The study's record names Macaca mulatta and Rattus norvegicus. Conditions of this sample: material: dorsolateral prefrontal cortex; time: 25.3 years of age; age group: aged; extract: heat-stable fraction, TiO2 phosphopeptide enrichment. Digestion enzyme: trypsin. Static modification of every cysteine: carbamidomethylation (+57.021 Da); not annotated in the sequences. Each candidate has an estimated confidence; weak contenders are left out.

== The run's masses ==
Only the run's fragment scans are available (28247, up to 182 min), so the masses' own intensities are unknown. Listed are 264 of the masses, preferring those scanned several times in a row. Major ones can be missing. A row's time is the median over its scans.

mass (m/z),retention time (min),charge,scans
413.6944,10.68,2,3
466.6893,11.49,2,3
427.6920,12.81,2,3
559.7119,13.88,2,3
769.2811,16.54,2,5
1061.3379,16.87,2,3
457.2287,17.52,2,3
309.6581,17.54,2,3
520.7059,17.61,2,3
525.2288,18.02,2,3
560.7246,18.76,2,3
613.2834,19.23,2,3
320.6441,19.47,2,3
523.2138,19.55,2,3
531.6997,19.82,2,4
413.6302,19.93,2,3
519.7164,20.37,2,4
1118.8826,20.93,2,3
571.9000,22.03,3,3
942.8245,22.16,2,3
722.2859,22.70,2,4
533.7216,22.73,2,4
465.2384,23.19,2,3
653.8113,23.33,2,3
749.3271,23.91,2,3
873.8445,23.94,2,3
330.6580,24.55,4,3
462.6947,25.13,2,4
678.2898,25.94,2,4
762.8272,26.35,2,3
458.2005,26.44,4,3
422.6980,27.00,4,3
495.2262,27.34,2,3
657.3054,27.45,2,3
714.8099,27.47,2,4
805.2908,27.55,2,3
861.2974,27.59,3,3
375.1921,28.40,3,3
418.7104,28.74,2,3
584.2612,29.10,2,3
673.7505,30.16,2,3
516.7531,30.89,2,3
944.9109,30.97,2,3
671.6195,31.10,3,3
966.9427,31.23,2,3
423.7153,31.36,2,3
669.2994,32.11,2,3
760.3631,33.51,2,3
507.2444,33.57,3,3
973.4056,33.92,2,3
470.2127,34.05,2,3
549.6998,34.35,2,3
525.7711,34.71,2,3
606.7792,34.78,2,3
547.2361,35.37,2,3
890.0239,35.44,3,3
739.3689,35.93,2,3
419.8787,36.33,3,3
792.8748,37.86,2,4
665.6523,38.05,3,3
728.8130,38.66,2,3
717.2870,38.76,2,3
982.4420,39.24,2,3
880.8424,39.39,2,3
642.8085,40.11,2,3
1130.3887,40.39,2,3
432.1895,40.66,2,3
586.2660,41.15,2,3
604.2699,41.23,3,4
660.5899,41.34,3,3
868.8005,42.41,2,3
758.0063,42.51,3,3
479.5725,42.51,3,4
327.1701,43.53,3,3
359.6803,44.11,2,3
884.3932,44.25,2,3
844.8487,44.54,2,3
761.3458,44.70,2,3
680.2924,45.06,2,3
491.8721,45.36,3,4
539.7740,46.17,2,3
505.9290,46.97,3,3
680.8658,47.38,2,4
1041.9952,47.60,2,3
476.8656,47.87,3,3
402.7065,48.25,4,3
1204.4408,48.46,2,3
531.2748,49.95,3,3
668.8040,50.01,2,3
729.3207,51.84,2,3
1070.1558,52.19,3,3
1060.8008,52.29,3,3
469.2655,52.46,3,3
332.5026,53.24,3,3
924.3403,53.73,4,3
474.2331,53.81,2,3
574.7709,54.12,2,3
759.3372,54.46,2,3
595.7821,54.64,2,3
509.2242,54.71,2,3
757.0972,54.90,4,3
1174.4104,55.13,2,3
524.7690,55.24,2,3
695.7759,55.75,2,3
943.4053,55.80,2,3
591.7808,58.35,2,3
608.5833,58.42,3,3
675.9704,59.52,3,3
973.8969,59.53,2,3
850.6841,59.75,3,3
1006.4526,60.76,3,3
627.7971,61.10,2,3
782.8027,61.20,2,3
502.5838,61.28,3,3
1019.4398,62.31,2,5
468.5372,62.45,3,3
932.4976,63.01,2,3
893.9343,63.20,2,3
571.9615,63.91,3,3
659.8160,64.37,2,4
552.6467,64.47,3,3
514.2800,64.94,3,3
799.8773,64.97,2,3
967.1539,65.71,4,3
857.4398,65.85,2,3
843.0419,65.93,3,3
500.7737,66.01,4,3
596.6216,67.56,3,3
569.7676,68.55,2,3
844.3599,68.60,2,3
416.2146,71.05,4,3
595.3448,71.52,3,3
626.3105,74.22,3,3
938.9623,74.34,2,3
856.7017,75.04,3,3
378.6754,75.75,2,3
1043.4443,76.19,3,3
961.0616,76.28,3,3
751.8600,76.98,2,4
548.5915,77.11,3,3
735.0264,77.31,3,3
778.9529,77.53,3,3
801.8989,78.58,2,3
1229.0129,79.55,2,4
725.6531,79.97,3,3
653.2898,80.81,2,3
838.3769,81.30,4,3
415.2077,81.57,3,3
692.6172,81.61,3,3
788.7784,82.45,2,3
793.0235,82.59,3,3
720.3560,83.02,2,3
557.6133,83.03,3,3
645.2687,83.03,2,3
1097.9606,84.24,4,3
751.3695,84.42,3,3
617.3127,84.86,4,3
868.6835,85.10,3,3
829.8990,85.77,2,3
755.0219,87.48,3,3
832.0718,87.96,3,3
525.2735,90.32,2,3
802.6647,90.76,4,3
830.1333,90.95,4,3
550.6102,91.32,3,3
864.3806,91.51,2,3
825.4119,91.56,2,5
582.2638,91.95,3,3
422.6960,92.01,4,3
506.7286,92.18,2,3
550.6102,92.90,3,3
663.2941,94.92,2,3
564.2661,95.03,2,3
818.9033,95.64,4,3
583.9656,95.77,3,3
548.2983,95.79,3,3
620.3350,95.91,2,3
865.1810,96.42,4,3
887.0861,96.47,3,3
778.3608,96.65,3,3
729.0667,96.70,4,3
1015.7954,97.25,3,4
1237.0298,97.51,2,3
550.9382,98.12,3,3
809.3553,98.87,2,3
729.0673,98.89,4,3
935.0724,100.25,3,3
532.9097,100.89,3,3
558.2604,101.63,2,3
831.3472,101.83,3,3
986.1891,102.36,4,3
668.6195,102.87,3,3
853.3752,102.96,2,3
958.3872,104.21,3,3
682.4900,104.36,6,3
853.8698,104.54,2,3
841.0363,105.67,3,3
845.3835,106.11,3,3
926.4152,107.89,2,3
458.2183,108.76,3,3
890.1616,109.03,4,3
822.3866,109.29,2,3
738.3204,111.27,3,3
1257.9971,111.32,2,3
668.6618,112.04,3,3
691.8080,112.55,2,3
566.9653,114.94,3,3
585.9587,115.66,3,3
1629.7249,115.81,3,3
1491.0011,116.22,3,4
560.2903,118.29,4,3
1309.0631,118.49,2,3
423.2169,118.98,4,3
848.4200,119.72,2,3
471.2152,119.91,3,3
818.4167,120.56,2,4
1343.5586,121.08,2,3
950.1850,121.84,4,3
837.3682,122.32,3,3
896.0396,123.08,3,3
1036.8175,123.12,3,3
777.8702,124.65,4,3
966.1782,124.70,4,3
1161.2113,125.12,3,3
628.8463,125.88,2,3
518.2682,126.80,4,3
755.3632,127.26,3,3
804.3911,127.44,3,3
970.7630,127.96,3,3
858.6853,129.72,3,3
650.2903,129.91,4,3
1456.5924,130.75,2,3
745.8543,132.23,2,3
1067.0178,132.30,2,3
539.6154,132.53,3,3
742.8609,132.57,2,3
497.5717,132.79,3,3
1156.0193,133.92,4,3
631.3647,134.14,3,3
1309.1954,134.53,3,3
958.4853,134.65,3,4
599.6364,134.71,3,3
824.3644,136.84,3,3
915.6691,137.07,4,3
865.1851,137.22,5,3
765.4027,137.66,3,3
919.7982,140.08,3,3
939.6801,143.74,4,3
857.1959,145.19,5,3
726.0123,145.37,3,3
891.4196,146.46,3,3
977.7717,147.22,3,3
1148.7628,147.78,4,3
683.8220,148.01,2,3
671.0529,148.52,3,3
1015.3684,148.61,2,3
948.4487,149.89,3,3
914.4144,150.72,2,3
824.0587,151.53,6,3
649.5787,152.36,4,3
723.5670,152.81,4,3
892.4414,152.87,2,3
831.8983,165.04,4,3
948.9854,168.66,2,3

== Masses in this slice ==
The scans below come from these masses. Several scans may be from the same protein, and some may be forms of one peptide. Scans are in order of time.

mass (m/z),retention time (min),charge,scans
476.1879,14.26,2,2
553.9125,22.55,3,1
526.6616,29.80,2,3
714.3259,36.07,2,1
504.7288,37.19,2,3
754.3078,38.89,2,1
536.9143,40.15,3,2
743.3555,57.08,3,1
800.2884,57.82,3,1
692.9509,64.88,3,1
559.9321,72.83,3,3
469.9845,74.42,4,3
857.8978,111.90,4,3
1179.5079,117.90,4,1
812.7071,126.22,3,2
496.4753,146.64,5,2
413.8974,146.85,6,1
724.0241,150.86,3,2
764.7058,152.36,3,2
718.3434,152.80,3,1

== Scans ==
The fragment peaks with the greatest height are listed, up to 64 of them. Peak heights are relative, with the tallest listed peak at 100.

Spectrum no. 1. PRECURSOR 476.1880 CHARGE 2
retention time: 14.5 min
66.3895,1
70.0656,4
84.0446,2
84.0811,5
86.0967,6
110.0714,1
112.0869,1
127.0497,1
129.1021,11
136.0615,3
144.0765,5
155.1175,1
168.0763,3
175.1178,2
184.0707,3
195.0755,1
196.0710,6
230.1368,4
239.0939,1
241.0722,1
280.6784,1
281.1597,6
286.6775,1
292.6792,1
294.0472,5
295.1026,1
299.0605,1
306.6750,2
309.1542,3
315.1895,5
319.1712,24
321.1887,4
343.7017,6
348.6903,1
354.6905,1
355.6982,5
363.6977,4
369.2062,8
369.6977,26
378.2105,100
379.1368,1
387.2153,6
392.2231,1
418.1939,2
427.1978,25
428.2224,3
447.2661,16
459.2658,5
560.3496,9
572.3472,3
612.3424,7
Peak assignments: 427.1978 p-H3PO4^2, 319.1712 y3, 447.2661 y4, 560.3496 y5, 343.7017 y7-H3PO4^2, 86.0967 L/I immonium, 294.0472 b3-H3PO4, 315.1895 y6-H3PO4^2, 84.0811 K-NH3 immonium, 175.1178 y1, 280.6784 y5^2, 112.0869 R-NH3 immonium, 127.0497 b2-H3PO4
Ranking:
  S[+79.9663]GS[+79.9663]IKGSR, 99%
Protein: Serine/arginine-rich splicing factor 7 (SRSF7, F7GQT1)

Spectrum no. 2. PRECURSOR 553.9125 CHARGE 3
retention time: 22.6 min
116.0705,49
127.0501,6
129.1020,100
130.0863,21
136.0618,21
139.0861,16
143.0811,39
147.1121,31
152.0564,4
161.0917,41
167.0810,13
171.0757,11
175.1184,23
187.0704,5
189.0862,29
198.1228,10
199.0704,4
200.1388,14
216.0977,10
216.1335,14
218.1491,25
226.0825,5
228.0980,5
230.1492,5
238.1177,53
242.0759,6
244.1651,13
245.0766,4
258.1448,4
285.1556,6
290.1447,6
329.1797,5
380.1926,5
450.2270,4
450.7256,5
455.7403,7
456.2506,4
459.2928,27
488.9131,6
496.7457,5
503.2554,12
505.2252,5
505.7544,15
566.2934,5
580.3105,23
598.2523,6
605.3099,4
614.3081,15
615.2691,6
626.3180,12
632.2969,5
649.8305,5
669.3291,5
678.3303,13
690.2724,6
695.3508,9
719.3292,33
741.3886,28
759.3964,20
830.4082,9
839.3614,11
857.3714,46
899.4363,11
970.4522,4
Peak assignments: 129.1020 y1-H2O, 857.3714 y8, 161.0917 a2, 147.1121 y1, 189.0862 b2, 459.2928 y4, 130.0863 y1-NH3, 759.3964 y8-H3PO4, 839.3614 y8-H2O, 171.0757 b2-H2O, 285.1556 NLG internal, 690.2724 b7, 228.0980 b3-H2O, 230.1492 y4^2, 258.1448 LGS internal, 970.4522 y9
Ranking:
  STGDSQNLGSSS[+79.9663]PSKK, 60%
  STGDSQNLGSS[+79.9663]SPSKK, 20%
  STGDSQNLGS[+79.9663]SSPSKK, 10%
Protein: Growth arrest-specific protein 7 (EGK_08192, G7NIR5)

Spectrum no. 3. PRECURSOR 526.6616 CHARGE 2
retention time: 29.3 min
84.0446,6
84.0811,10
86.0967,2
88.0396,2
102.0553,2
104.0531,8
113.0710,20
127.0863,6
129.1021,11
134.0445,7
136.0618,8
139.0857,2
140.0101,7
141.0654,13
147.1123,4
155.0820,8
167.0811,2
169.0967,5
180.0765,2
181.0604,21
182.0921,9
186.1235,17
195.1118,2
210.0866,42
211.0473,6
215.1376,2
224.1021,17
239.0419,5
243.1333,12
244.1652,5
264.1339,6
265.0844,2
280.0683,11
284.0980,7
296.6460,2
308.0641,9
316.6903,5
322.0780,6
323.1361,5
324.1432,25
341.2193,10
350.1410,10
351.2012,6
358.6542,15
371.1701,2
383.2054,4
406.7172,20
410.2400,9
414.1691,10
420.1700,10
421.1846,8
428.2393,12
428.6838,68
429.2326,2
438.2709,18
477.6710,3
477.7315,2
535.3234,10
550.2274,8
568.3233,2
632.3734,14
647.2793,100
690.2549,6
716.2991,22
Peak assignments: 647.2793 y5, 324.1432 y5^2, 716.2991 y6-H3PO4, 358.6542 y6-H3PO4^2, 141.0654 b2-H3PO4, 308.0641 b3-H3PO4, 421.1846 y3, 550.2274 y4, 104.0531 M immonium, 134.0445 y1, 140.0101 a1, 84.0446 E-H2O immonium, 690.2549 b6-H3PO4, 211.0473 a2, 239.0419 b2, 383.2054 PER internal, 477.6710 p-H3PO4^2, 265.0844 y2, 102.0553 E immonium, 88.0396 D immonium
Ranking:
  S[+79.9663]AS[+79.9663]PERMD, 99%
Protein: Serine/arginine-rich splicing factor 7 (SRSF7, F7GQT1)

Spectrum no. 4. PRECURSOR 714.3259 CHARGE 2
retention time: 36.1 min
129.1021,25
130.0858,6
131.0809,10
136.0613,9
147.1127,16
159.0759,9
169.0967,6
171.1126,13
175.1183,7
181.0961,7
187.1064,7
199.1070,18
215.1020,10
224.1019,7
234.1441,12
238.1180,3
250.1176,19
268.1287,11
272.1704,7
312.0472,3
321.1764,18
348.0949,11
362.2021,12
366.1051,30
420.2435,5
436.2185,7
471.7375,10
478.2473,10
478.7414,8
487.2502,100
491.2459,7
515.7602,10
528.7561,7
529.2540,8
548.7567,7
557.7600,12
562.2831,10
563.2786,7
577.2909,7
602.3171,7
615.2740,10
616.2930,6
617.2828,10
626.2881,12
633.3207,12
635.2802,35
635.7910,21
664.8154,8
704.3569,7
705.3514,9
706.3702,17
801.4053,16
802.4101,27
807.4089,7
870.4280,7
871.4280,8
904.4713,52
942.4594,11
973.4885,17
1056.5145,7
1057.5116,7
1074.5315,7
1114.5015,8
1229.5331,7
Peak assignments: 487.2502 y10-H3PO4^2, 904.4713 y9, 366.1051 PTS[+79.9663] internal, 129.1021 y1-H2O, 321.1764 y3, 973.4885 y10-H3PO4, 706.3702 y7, 147.1127 y1, 234.1441 y2, 626.2881 y12-H2O^2, 348.0949 PTS[+79.9663]-H2O internal, 131.0809 a2, 159.0759 b2, 1074.5315 y11-H3PO4, 130.0858 y1-NH3, 420.2435 y4, 238.1180 b3-H2O
Ranking:
  SAPTS[+79.9663]PTATNVSSK, 98%
Protein: Inactive tyrosine-protein kinase PEAK1 (PEAK1, H9FZX6)

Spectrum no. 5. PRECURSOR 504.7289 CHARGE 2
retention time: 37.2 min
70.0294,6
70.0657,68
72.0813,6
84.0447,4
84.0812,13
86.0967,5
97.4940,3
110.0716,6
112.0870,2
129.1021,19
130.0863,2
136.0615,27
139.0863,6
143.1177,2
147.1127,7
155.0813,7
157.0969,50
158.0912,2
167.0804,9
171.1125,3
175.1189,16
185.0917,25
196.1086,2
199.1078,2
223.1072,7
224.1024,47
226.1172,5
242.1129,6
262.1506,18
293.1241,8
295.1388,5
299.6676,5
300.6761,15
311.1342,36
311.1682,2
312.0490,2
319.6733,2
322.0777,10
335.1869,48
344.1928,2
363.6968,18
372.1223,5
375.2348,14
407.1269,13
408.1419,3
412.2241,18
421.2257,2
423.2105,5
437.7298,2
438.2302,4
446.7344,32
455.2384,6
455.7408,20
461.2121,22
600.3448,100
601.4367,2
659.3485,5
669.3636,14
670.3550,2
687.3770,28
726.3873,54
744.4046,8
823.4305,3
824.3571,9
Peak assignments: 600.3448 y5, 70.0657 P immonium, 726.3873 y7-H3PO4, 157.0969 a2, 335.1869 y6-H3PO4^2, 224.1024 b3-H2O, 311.1342 b4-H3PO4, 185.0917 b2, 461.2121 y8^2, 455.7408 p-H3PO4^2, 363.6968 y7-H3PO4^2, 412.2241 y8-H3PO4^2, 262.1506 y2, 175.1189 y1, 300.6761 y5^2, 669.3636 y6-H3PO4, 375.2348 y3, 322.0777 PGS[+79.9663] internal, 824.3571 y7, 167.0804 b2-H2O, 155.0813 PG internal, 242.1129 b3, 226.1172 PQ internal, 86.0967 L/I immonium, 84.0447 Q-NH3 immonium, 158.0912 y1-NH3, 112.0870 R-NH3 immonium
Ranking:
  SPGS[+79.9663]PQLSR, 99%
Protein: Synapsin III (SYN3, F7HFD1)

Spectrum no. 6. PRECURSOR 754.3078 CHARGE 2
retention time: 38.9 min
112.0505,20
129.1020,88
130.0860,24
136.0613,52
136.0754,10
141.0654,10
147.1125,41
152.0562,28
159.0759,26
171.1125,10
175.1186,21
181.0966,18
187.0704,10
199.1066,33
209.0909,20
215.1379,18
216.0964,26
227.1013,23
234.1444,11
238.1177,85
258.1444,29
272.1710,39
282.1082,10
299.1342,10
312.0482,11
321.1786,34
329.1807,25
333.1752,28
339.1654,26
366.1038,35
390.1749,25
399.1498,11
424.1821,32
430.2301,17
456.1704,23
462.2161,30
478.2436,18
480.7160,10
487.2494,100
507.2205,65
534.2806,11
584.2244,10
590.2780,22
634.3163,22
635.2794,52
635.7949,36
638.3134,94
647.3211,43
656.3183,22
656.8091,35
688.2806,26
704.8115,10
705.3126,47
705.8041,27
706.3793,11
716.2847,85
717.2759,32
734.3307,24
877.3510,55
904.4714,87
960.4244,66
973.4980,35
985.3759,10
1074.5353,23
Relative to scan 4, this peptide measures about 79.96 Da heavier. The peaks in common include that scan's y1, y2, y3, y7 and y9.
Peak assignments: 487.2494 y10-H3PO4^2, 129.1020 y1-H2O, 904.4714 y9, 238.1177 b3-H3PO4, 635.2794 y12^2, 705.3126 p-H3PO4^2, 147.1125 y1, 973.4980 y10-H3PO4, 366.1038 PTS[+79.9663] internal, 321.1786 y3, 339.1654 b4-H3PO4, 130.0860 y1-NH3, 1074.5353 y11-H3PO4, 706.3793 y7, 234.1444 y2, 534.2806 y5, 141.0654 b2-H3PO4
Ranking:
  S[+79.9663]APTS[+79.9663]PTATNVSSK, 98%
Protein: Inactive tyrosine-protein kinase PEAK1 (PEAK1, H9FZX6)

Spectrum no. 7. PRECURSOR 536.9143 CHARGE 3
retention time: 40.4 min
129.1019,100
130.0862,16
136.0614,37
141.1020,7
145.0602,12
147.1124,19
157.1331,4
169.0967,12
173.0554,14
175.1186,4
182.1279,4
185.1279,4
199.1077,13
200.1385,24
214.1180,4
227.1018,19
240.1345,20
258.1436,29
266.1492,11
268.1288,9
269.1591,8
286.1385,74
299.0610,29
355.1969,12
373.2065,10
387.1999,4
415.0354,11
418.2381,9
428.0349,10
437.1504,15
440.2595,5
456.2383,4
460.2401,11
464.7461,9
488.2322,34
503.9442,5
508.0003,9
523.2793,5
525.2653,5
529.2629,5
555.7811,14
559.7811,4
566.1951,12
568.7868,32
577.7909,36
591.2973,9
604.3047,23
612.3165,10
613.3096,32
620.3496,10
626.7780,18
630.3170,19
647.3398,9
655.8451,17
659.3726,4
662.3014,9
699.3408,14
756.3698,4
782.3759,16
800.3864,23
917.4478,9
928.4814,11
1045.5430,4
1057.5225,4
Peak assignments: 129.1019 y1-H2O, 286.1385 b3, 577.7909 y10-H3PO4^2, 613.3096 y11-H3PO4^2, 258.1436 a3, 800.3864 y7-H3PO4, 630.3170 y5, 147.1124 y1, 626.7780 y10^2, 130.0862 y1-NH3, 173.0554 b2, 699.3408 y6-H3PO4, 355.1969 PEK internal, 145.0602 a2, 928.4814 y8-H3PO4, 662.3014 y11^2, 268.1288 b3-H2O, 464.7461 y8-H3PO4^2, 418.2381 y3, 529.2629 y9-H3PO4^2, 1057.5225 y9-H3PO4
Ranking:
  DGLAPEKTS[+79.9663]PDRDK, 98%
Protein: Arginine/serine-rich coiled-coil protein 2 (RSRC2, H9ZCK2)

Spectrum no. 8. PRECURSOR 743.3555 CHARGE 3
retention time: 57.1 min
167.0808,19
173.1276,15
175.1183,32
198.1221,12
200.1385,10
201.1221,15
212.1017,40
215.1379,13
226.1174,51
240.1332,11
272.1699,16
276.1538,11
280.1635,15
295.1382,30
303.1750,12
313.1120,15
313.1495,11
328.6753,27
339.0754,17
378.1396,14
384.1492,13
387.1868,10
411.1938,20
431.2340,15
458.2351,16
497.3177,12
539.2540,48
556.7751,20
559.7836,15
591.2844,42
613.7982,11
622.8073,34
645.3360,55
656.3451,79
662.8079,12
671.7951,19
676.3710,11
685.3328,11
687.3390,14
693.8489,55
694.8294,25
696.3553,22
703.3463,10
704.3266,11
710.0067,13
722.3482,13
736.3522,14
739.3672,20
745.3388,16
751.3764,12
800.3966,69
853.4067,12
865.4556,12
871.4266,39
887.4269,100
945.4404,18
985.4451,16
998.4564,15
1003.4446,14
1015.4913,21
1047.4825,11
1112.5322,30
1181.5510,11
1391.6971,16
Peak assignments: 887.4269 y8, 656.3451 y5, 800.3966 y7, 226.1174 PQ internal, 539.2540 PQGQQ internal, 591.2844 y11-H3PO4^2, 175.1183 y1, 295.1382 SPQ-H2O internal, 1112.5322 y10, 328.6753 y5^2, 696.3553 y13-H3PO4^2, 1015.4913 y9, 739.3672 b7, 411.1938 PQGQ internal, 556.7751 y10^2, 745.3388 y13^2, 1391.6971 y13-H3PO4, 280.1635 b3-H2O, 998.4564 y9-NH3, 173.1276 a2, 201.1221 b2, 431.2340 y3, 378.1396 PLS[+79.9663] internal, 722.3482 b7-NH3, 303.1750 y2, 198.1221 PQ-CO internal, 313.1495 SPQ internal, 1181.5510 y11-H3PO4
Ranking:
  LSPQGQQPLS[+79.9663]PQSGSPQQQR, 99%
Protein: Synapsin III (SYN3, F7HFD1)

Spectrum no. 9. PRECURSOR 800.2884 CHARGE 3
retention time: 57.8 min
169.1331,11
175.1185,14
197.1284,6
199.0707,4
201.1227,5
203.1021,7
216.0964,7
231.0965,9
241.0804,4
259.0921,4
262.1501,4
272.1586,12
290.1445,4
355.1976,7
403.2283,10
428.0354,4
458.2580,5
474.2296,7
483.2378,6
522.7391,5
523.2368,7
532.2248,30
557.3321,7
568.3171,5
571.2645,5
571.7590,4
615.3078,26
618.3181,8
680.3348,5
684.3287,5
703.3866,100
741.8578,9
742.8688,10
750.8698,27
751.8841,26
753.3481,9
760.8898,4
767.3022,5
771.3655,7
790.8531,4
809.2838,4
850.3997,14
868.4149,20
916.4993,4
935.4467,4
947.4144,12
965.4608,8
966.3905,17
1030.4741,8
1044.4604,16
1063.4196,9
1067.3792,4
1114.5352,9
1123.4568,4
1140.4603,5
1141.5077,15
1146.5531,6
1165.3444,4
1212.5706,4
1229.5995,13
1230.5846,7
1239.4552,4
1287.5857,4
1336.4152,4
Peak assignments: 532.2248 y9^2, 615.3078 y5, 868.4149 y8-H3PO4, 966.3905 y8, 175.1185 y1, 403.2283 y3, 231.0965 b2, 965.4608 y9-H3PO4, 771.3655 y7-H3PO4, 203.1021 a2, 483.2378 y9-H3PO4^2, 684.3287 y6-H3PO4, 1336.4152 b11, 1165.3444 b9, 290.1445 y2
Ranking:
  TEARS[+79.9663]S[+79.9663]DEENGPPSS[+79.9663]PDLDR, 60%
  TEARS[+79.9663]S[+79.9663]DEENGPPS[+79.9663]SPDLDR, 20%
  something unlisted, 20%
Protein: AKT1 substrate 1 (AKT1S1, A0A5F8AIB7), if the peptide is right

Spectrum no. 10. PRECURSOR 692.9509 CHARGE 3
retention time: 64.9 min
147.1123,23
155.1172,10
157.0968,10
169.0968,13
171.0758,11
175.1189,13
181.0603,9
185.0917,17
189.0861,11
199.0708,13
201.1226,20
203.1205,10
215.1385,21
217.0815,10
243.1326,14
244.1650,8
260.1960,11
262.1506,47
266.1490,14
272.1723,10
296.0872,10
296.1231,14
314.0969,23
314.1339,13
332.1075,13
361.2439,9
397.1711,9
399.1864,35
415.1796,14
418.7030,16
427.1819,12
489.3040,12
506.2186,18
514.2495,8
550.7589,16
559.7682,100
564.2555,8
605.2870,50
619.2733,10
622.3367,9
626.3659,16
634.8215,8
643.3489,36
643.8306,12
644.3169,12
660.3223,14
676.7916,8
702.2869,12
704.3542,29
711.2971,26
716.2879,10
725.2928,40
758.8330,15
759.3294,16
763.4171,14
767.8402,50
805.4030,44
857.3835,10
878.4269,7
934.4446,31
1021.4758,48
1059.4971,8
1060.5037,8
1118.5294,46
Peak assignments: 767.8402 y13-H3PO4^2, 711.2971 y12-H3PO4^2, 147.1123 y1, 314.0969 b3-H2O, 626.3659 y5, 763.4171 y6, 332.1075 b3, 199.0708 b2-H2O, 427.1819 b4-H2O, 489.3040 y4, 260.1960 y2, 189.0861 a2, 619.2733 y10^2, 217.0815 b2, 361.2439 y3, 676.7916 y11^2
Ranking:
  ESDILS[+79.9663]DEDDDHHQTLK, 99%
Protein: TIAM Rac1 associated GEF 2 (EGK_15234, G7MQ27)

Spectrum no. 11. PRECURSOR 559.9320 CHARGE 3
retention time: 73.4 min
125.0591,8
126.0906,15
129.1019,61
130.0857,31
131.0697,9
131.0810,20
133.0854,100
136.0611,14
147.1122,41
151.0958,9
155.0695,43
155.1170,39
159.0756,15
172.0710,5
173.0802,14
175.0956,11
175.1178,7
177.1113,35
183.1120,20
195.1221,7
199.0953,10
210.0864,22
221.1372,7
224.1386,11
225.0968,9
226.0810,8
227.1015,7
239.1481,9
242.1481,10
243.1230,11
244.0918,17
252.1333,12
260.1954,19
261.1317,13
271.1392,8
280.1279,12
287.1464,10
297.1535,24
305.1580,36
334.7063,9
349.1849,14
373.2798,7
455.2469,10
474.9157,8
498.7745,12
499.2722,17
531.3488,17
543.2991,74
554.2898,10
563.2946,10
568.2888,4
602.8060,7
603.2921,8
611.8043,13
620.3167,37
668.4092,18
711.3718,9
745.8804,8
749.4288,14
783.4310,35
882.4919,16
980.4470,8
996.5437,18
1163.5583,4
Peak assignments: 129.1019 y1-H2O, 147.1122 y1, 620.3167 y11^2, 783.4310 y7, 130.0857 y1-NH3, 131.0810 a2, 260.1954 y2, 996.5437 y9, 668.4092 y6, 531.3488 y5, 882.4919 y8, 159.0756 b2, 611.8043 y11-NH3^2, 498.7745 y9^2, 563.2946 y10^2, 554.2898 y10-H2O^2, 711.3718 y13-H3PO4^2, 334.7063 y6^2, 373.2798 y3
Ranking:
  ASS[+79.9663]LNENVDHSALLK, 95%
Protein: Protein phosphatase 1 regulatory subunit 9B (PPP1R9B, F7G993)

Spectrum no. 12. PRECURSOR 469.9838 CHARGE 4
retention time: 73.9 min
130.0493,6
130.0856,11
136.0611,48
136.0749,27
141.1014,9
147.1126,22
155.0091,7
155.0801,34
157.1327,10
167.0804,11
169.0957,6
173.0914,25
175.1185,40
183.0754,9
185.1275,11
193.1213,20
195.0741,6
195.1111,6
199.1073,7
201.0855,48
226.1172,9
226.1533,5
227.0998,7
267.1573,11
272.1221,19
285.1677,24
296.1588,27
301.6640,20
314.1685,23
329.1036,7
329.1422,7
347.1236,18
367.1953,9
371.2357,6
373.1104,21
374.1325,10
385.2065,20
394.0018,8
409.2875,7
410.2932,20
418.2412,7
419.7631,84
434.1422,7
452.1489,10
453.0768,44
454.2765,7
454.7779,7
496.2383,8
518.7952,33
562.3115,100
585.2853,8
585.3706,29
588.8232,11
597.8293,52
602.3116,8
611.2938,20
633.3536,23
Peak assignments: 562.3115 y10-H3PO4^2, 419.7631 y7^2, 597.8293 y11-H3PO4^2, 201.0855 b2, 175.1185 y1, 518.7952 y9-H3PO4^2, 585.3706 y5, 296.1588 b3-H2O, 173.0914 a2, 314.1685 b3, 633.3536 y12-H3PO4^2, 611.2938 y10^2, 385.2065 b4, 272.1221 AEA internal, 185.1275 AL internal, 157.1327 AL-CO internal, 183.0754 b2-H2O, 367.1953 b4-H2O, 496.2383 b5-H2O, 585.2853 b6, 454.7779 y8-H3PO4^2 13C, 454.2765 y8-H3PO4^2, 199.1073 PT internal, 371.2357 y6^2
Ranking:
  EALAEAASES[+79.9663]PRPTLVR, 99%
Protein: Na(+)/H(+) exchange regulatory cofactor NHE-RF1 (NHERF1, F6TPX1)

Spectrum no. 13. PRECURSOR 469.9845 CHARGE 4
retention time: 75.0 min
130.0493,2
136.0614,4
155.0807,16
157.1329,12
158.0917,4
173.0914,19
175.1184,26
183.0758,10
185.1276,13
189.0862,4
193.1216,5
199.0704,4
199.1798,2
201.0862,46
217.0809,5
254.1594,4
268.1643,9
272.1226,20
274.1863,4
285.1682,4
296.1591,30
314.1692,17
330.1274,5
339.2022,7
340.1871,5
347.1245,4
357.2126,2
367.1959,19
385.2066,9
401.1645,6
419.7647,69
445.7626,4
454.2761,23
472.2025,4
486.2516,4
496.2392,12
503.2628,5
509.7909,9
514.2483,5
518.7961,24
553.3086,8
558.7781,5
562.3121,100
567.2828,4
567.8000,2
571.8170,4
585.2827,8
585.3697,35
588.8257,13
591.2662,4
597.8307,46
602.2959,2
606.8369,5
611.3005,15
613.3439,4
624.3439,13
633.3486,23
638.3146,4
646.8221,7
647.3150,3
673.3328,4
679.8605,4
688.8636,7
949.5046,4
The same precursor as scan 12. Recurring here: scan 12's b2, b3, b4, b6, y1, y5, y7^2 and y10^2.
Peak assignments: 562.3121 y10-H3PO4^2, 419.7647 y7^2, 201.0862 b2, 597.8307 y11-H3PO4^2, 585.3697 y5, 296.1591 b3-H2O, 175.1184 y1, 518.7961 y9-H3PO4^2, 454.2761 y8-H3PO4^2, 633.3486 y12-H3PO4^2, 272.1226 AEA internal, 173.0914 a2, 367.1959 b4-H2O, 314.1692 b3, 611.3005 y10^2, 185.1276 AL internal, 496.2392 b5-H2O, 157.1329 AL-CO internal, 183.0758 b2-H2O, 385.2066 b4, 585.2827 b6, 646.8221 y11^2, 514.2483 b5, 217.0809 SE internal, 503.2628 y8^2, 558.7781 y9-H2O^2, 254.1594 PR internal, 189.0862 SE-CO internal, 638.3146 b7-H2O, 274.1863 y2, 486.2516 a5, 199.0704 SE-H2O internal, 673.3328 y12-H2O^2, 158.0917 y1-NH3, 602.2959 y10-H2O^2, 357.2126 a4
Ranking:
  EALAEAASES[+79.9663]PRPTLVR, 99%
Protein: Na(+)/H(+) exchange regulatory cofactor NHE-RF1 (NHERF1, F6TPX1)

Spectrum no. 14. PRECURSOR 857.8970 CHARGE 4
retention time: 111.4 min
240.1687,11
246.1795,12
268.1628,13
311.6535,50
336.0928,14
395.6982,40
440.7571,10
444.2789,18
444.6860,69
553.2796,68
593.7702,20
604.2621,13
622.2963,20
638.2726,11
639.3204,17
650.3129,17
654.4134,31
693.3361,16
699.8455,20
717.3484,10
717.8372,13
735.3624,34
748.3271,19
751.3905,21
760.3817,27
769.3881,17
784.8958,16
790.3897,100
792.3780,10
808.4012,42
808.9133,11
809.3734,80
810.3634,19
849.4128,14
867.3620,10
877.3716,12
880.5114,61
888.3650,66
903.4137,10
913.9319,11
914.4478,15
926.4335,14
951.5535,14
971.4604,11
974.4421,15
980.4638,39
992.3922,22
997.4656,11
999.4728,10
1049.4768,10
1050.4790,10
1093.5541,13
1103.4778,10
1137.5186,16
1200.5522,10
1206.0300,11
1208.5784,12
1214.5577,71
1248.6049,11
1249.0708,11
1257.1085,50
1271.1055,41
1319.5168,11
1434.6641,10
Peak assignments: 790.3897 y8-H3PO4, 1214.5577 b21^2, 444.6860 y8^2, 553.2796 y5, 888.3650 y8, 311.6535 y6-H3PO4^2, 1271.1055 b22^2, 395.6982 y8-H3PO4^2, 622.2963 y6-H3PO4, 748.3271 y15-H2O^2, 693.3361 y7-H3PO4, 1137.5186 b19^2, 336.0928 PAS[+79.9663] internal, 268.1628 PGI internal, 1206.0300 b21-NH3^2, 1050.4790 b17^2, 999.4728 b8
Ranking:
  RYYVNTTTNETTWERPSSSPGIPAS[+79.9663]PGSHR, 90%
Protein: Growth arrest-specific protein 7 (EGK_08192, G7NIR5)

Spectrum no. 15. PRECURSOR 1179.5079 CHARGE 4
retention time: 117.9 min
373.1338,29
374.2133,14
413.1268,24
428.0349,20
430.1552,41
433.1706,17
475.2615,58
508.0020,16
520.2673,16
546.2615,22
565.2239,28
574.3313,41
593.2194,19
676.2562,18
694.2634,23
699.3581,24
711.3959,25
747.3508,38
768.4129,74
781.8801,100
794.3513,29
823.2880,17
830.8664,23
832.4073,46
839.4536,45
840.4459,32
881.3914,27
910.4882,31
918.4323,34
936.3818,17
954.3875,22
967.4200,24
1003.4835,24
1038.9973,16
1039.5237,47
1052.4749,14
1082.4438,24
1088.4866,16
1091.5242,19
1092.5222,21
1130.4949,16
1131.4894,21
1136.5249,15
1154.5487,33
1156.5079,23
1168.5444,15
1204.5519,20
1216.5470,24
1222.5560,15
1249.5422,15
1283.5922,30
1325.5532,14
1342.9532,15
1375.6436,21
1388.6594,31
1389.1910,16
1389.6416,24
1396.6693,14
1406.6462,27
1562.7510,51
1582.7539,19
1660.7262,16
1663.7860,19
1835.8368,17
Peak assignments: no ion series assigned
Ranking: no reliable match

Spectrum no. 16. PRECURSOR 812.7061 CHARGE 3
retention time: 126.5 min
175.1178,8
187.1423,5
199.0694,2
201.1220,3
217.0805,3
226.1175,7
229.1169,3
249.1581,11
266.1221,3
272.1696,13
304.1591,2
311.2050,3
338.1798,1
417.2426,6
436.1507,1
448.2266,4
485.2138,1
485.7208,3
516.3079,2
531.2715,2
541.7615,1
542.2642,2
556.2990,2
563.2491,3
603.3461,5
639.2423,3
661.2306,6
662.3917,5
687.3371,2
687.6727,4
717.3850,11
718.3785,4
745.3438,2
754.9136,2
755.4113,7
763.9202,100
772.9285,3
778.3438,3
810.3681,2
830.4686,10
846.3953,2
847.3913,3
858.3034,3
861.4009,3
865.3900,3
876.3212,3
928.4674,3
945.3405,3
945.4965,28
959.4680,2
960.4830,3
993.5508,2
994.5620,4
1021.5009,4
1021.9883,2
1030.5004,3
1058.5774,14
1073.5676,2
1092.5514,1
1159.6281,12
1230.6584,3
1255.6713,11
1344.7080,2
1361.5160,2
Peak assignments: 945.4965 y8, 1058.5774 y9, 1159.6281 y10, 717.3850 y6, 830.4686 y7, 175.1178 y1, 661.2306 b5, 417.2426 y3, 603.3461 y5, 448.2266 b4-H3PO4, 266.1221 b2, 639.2423 b11^2, 778.3438 b7-H3PO4, 1230.6584 y11, 858.3034 b7-H2O, 563.2491 b5-H3PO4, 945.3405 b8-H2O, 876.3212 b7, 928.4674 y8-NH3, 1344.7080 y12, 304.1591 y2, 516.3079 y4
Ranking:
  HQS[+79.9663]LDSQSENATIDLNSVLER, 98%
Protein: TIAM Rac1 associated GEF 2 (EGK_15234, G7MQ27)

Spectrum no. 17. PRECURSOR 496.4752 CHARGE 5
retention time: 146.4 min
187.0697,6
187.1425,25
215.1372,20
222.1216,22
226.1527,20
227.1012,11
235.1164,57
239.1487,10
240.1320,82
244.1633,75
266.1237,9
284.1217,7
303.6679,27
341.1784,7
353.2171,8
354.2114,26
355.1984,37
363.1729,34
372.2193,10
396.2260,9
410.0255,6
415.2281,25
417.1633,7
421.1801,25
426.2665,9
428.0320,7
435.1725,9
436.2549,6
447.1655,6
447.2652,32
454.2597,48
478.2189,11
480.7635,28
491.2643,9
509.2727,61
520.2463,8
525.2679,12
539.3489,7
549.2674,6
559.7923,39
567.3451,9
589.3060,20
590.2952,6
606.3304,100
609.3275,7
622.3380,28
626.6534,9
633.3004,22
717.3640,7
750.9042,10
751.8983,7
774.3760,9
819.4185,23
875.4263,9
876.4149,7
Peak assignments: 606.3304 y5, 240.1320 b2-H2O, 244.1633 y2, 509.2727 y9^2, 235.1164 PH internal, 454.2597 b12^3, 559.7923 y10^2, 355.1984 y3-NH3, 363.1729 PHQ internal, 622.3380 b11-H2O^2, 480.7635 y8^2, 303.6679 y5^2, 354.2114 y3-H2O, 187.1425 TL-CO internal, 421.1801 PHAD internal, 819.4185 y15^2, 226.1527 y2-H2O, 215.1372 TL internal, 589.3060 y16^3, 227.1012 PE internal, 750.9042 b14-H2O^2, 372.2193 y3, 567.3451 b5-H2O, 266.1237 HQ internal, 491.2643 y4-H2O, 520.2463 PHADV internal, 284.1217 GPE internal, 609.3275 y11^2, 341.1784 b3-H2O, 717.3640 PEKPHQ internal, 187.0697 AD internal
Ranking:
  EKTLLQKPHADVTGPEKPHQPK, 90%
Protein: NADH dehydrogenase [ubiquinone] flavoprotein 3, mitochondrial isoform a (NDUFV3, H9FUU3)

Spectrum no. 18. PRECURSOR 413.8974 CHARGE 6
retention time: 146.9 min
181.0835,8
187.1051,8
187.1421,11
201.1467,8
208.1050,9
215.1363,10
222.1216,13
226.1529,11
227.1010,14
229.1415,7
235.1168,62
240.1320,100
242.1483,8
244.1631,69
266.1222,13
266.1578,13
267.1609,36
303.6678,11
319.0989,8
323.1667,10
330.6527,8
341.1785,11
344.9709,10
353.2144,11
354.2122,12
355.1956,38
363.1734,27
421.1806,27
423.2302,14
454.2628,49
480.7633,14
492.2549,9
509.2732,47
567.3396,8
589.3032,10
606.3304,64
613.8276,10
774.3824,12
The same neutral mass as scan 17, at another charge and at about the same time. The peaks in common include that scan's y2, y5, y5^2 and y8^2.
Peak assignments: 240.1320 b2-H2O, 244.1631 y2, 606.3304 y5, 235.1168 PH internal, 454.2628 b4-H2O, 509.2732 y4, 355.1956 y3-NH3, 363.1734 PHQ internal, 421.1806 PHAD internal, 227.1010 PE internal, 423.2302 y7-H2O^2, 480.7633 y8^2, 266.1222 HQ internal, 354.2122 y3-H2O, 303.6678 y5^2, 341.1785 b3-H2O, 187.1421 TL-CO internal, 226.1529 y2-H2O, 589.3032 y5-NH3, 215.1363 TL internal, 492.2549 y4-NH3, 567.3396 b5-H2O, 242.1483 LQ internal
Ranking:
  EKTLLQKPHADVTGPEKPHQPK, 60%
  something unlisted, 40%
Protein: NADH dehydrogenase [ubiquinone] flavoprotein 3, mitochondrial isoform a (NDUFV3, H9FUU3), if the peptide is right

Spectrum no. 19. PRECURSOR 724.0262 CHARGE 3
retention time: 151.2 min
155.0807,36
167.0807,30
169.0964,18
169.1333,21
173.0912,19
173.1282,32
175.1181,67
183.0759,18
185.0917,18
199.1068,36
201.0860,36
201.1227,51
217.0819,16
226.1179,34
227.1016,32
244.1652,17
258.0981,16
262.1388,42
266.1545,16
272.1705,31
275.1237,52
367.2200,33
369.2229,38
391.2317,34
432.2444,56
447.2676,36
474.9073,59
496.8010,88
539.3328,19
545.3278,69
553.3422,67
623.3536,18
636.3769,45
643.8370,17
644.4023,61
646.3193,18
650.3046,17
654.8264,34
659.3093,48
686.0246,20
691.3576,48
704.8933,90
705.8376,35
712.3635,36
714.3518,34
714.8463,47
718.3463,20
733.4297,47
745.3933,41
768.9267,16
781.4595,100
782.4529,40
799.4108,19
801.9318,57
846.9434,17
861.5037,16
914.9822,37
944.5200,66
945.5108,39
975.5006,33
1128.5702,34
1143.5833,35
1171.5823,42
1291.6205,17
Peak assignments: 781.4595 y7, 545.3278 y5, 944.5200 y8, 644.4023 y6, 432.2444 y4, 691.3576 p-H3PO4^3, 714.8463 b13-H3PO4^2, 262.1388 y2, 705.8376 y12^2, 1128.5702 b11-H3PO4, 391.2317 y7^2, 718.3463 p-NH3^3, 799.4108 b8-H2O, 646.3193 b12-H3PO4^2, 1291.6205 b12-H3PO4
Ranking:
  QRSLSTSGES[+79.9663]LYHVLGLDK, 55%
  QRSLS[+79.9663]TSGESLYHVLGLDK, 15%
  QRS[+79.9663]LSTSGESLYHVLGLDK, 10%
  QRSLSTS[+79.9663]GESLYHVLGLDK, 5%
  something unlisted, 15%
Protein: DnaJ homolog subfamily C member 5 (Dnajc5, P60905, Rattus norvegicus)

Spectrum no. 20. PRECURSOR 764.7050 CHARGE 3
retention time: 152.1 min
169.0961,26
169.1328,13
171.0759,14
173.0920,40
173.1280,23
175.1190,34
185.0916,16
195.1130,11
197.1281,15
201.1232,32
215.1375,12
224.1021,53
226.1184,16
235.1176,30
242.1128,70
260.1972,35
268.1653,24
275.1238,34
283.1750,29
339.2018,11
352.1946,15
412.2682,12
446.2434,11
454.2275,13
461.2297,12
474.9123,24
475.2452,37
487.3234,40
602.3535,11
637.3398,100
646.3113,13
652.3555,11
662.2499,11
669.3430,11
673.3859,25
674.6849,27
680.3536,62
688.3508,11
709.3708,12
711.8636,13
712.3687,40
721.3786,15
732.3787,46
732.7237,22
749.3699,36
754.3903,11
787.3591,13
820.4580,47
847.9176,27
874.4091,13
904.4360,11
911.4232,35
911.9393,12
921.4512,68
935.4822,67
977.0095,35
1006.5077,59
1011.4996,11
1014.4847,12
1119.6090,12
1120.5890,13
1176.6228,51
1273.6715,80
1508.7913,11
Peak assignments: 637.3398 y12^2, 1273.6715 y12, 242.1128 b3-H3PO4, 921.4512 b9-H3PO4, 935.4822 y8, 680.3536 PGKYPH internal, 1006.5077 y9, 1176.6228 y11, 820.4580 y7, 173.0920 b2, 487.3234 y4, 911.4232 b18-H3PO4^2, 977.0095 y18^2, 260.1972 y2, 235.1176 PH internal, 283.1750 PGK internal, 673.3859 y6, 268.1653 PGL internal, 454.2275 PGLAD internal, 1119.6090 y10, 461.2297 b9-H3PO4^2, 339.2018 PGLA internal, 602.3535 y5, 754.3903 y14^2
Ranking:
  TAS[+79.9663]PGKYPHPGLADFADNLIK, 98%
Protein: TIAM Rac1 associated GEF 2 (EGK_15234, G7MQ27)

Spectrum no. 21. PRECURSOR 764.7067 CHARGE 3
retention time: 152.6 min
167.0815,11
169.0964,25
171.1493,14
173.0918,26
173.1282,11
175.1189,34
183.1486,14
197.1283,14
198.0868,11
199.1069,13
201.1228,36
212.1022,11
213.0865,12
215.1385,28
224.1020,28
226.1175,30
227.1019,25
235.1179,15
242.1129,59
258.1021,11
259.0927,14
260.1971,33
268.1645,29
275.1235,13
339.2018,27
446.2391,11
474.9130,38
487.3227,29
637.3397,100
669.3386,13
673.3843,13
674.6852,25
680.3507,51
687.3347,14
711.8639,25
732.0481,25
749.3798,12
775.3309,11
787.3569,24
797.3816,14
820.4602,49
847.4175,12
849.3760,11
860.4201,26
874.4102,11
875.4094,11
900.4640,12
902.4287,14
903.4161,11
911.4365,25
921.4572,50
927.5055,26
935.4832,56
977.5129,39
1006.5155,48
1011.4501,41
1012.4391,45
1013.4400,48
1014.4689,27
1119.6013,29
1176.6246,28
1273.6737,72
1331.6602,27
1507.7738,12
Same precursor as scan 20. Shared peaks include that scan's y6, y7, y8, y9, y10, y11, y12 and y12^2.
Peak assignments: 637.3397 y12^2, 1273.6737 y12, 242.1129 b3-H3PO4, 935.4832 y8, 680.3507 PGKYPH internal, 921.4572 b9-H3PO4, 820.4602 y7, 1006.5155 y9, 260.1971 y2, 268.1645 PGL internal, 487.3227 y4, 1119.6013 y10, 1176.6246 y11, 339.2018 PGLA internal, 173.0918 b2, 732.0481 p-H3PO4^3, 911.4365 b18-H3PO4^2, 235.1179 PH internal, 687.3347 b7-H3PO4, 673.3843 y6, 1507.7738 y14, 446.2391 PGKY internal
Ranking:
  TAS[+79.9663]PGKYPHPGLADFADNLIK, 98%
Protein: TIAM Rac1 associated GEF 2 (EGK_15234, G7MQ27)

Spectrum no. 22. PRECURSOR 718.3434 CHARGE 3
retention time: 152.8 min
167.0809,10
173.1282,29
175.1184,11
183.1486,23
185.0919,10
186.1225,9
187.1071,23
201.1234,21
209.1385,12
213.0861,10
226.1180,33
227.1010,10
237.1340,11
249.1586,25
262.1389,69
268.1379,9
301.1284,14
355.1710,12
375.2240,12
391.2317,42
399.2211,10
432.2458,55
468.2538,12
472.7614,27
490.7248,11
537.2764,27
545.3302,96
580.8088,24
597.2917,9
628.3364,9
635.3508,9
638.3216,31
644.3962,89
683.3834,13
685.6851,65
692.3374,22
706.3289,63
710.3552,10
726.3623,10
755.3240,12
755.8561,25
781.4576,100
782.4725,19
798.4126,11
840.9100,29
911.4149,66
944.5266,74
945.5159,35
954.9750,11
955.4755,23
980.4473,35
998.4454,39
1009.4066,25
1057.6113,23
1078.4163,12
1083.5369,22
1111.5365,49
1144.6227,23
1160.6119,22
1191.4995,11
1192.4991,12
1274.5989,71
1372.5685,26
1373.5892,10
Peak assignments: 781.4576 y7, 545.3302 y5, 644.3962 y6, 944.5266 y8, 1274.5989 b12-H3PO4, 262.1389 y2, 911.4149 b9-H3PO4, 685.6851 p-H3PO4^3, 706.3289 b13-H3PO4^2, 432.2458 y4, 1111.5365 b11-H3PO4, 391.2317 y7^2, 998.4454 b10-H3PO4, 226.1180 b4-NH3^2, 638.3216 b6-H3PO4, 173.1282 SL-CO internal, 840.9100 b16-H3PO4^2, 537.2764 b5-H3PO4, 472.7614 y8^2, 1372.5685 b12, 755.8561 b14-H3PO4^2, 1009.4066 b9, 1144.6227 y10, 1057.6113 y9, 955.4755 b18-H3PO4^2 13C, 201.1234 SL internal, 301.1284 YH internal, 375.2240 y3, 468.2538 b4, 209.1385 HV-CO internal, 1078.4163 b10-H2O, 355.1710 b3, 755.3240 b13^2, 1192.4991 b11-NH3, 237.1340 HV internal, 1191.4995 b11-H2O, 954.9750 b18-H3PO4^2, 399.2211 LGLD internal, 268.1379 b2, 628.3364 y11-H2O^2
Ranking:
  [-17.0265]-QRSLS[+79.9663]TSGESLYHVLGLDK, 75%
  [-17.0265]-QRSLST[+79.9663]SGESLYHVLGLDK, 10%
  [-17.0265]-QRSLSTS[+79.9663]GESLYHVLGLDK, 5%
Protein: DnaJ homolog subfamily C member 5 (Dnajc5, P60905, Rattus norvegicus)

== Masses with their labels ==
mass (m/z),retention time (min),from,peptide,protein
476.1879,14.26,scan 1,S[+79.9663]GS[+79.9663]IKGSR,SRSF7
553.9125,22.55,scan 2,STGDSQNLGSSS[+79.9663]PSKK (site uncertain),Growth arrest-specific protein 7 (G7NIR5)
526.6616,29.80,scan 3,S[+79.9663]AS[+79.9663]PERMD,SRSF7
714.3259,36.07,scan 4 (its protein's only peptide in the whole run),SAPTS[+79.9663]PTATNVSSK,PEAK1 (rests on one peptide)
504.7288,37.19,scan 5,SPGS[+79.9663]PQLSR,SYN3
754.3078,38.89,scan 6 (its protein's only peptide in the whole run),S[+79.9663]APTS[+79.9663]PTATNVSSK,PEAK1 (rests on one peptide)
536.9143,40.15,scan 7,DGLAPEKTS[+79.9663]PDRDK,RSRC2
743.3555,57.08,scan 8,LSPQGQQPLS[+79.9663]PQSGSPQQQR,SYN3
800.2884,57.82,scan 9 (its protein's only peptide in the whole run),TEARS[+79.9663]S[+79.9663]DEENGPPSS[+79.9663]PDLDR (uncertain),"AKT1S1, if the peptide is right (rests on one peptide)"
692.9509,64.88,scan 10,ESDILS[+79.9663]DEDDDHHQTLK,TIAM Rac1 associated GEF 2 (G7MQ27)
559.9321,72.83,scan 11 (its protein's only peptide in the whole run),ASS[+79.9663]LNENVDHSALLK,PPP1R9B (rests on one peptide)
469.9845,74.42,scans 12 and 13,EALAEAASES[+79.9663]PRPTLVR,NHERF1
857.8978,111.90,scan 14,RYYVNTTTNETTWERPSSSPGIPAS[+79.9663]PGSHR,Growth arrest-specific protein 7 (G7NIR5)
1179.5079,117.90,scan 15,unassigned,-
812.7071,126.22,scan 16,HQS[+79.9663]LDSQSENATIDLNSVLER,TIAM Rac1 associated GEF 2 (G7MQ27)
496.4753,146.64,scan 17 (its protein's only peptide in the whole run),EKTLLQKPHADVTGPEKPHQPK,NDUFV3 (rests on one peptide)
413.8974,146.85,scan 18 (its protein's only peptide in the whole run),EKTLLQKPHADVTGPEKPHQPK (uncertain),"NDUFV3, if the peptide is right (rests on one peptide)"
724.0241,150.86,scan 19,QRSLSTSGES[+79.9663]LYHVLGLDK (site uncertain),Dnajc5
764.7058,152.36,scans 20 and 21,TAS[+79.9663]PGKYPHPGLADFADNLIK,TIAM Rac1 associated GEF 2 (G7MQ27)
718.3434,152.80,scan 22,[-17.0265]-QRSLS[+79.9663]TSGESLYHVLGLDK (site uncertain),Dnajc5

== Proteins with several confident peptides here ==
- Scans 1 and 3: 2 peptides of Serine/arginine-rich splicing factor 7 (SRSF7, F7GQT1). These scans cover residues 272-279 and 322-329 of its 329 residues.
- Scans 2 and 14: 2 peptides of Growth arrest-specific protein 7 (EGK_08192, G7NIR5). These scans cover residues 35-64 and 94-109 of its 418 residues.
- Scans 5 and 8: 2 peptides of Synapsin III (SYN3, F7HFD1). These scans cover residues 461-489 of its 580 residues.
- Scans 10, 16, 20 and 21: 3 peptides of TIAM Rac1 associated GEF 2 (EGK_15234, G7MQ27). These scans cover residues 1567-1604 and 1680-1700 of its 1725 residues.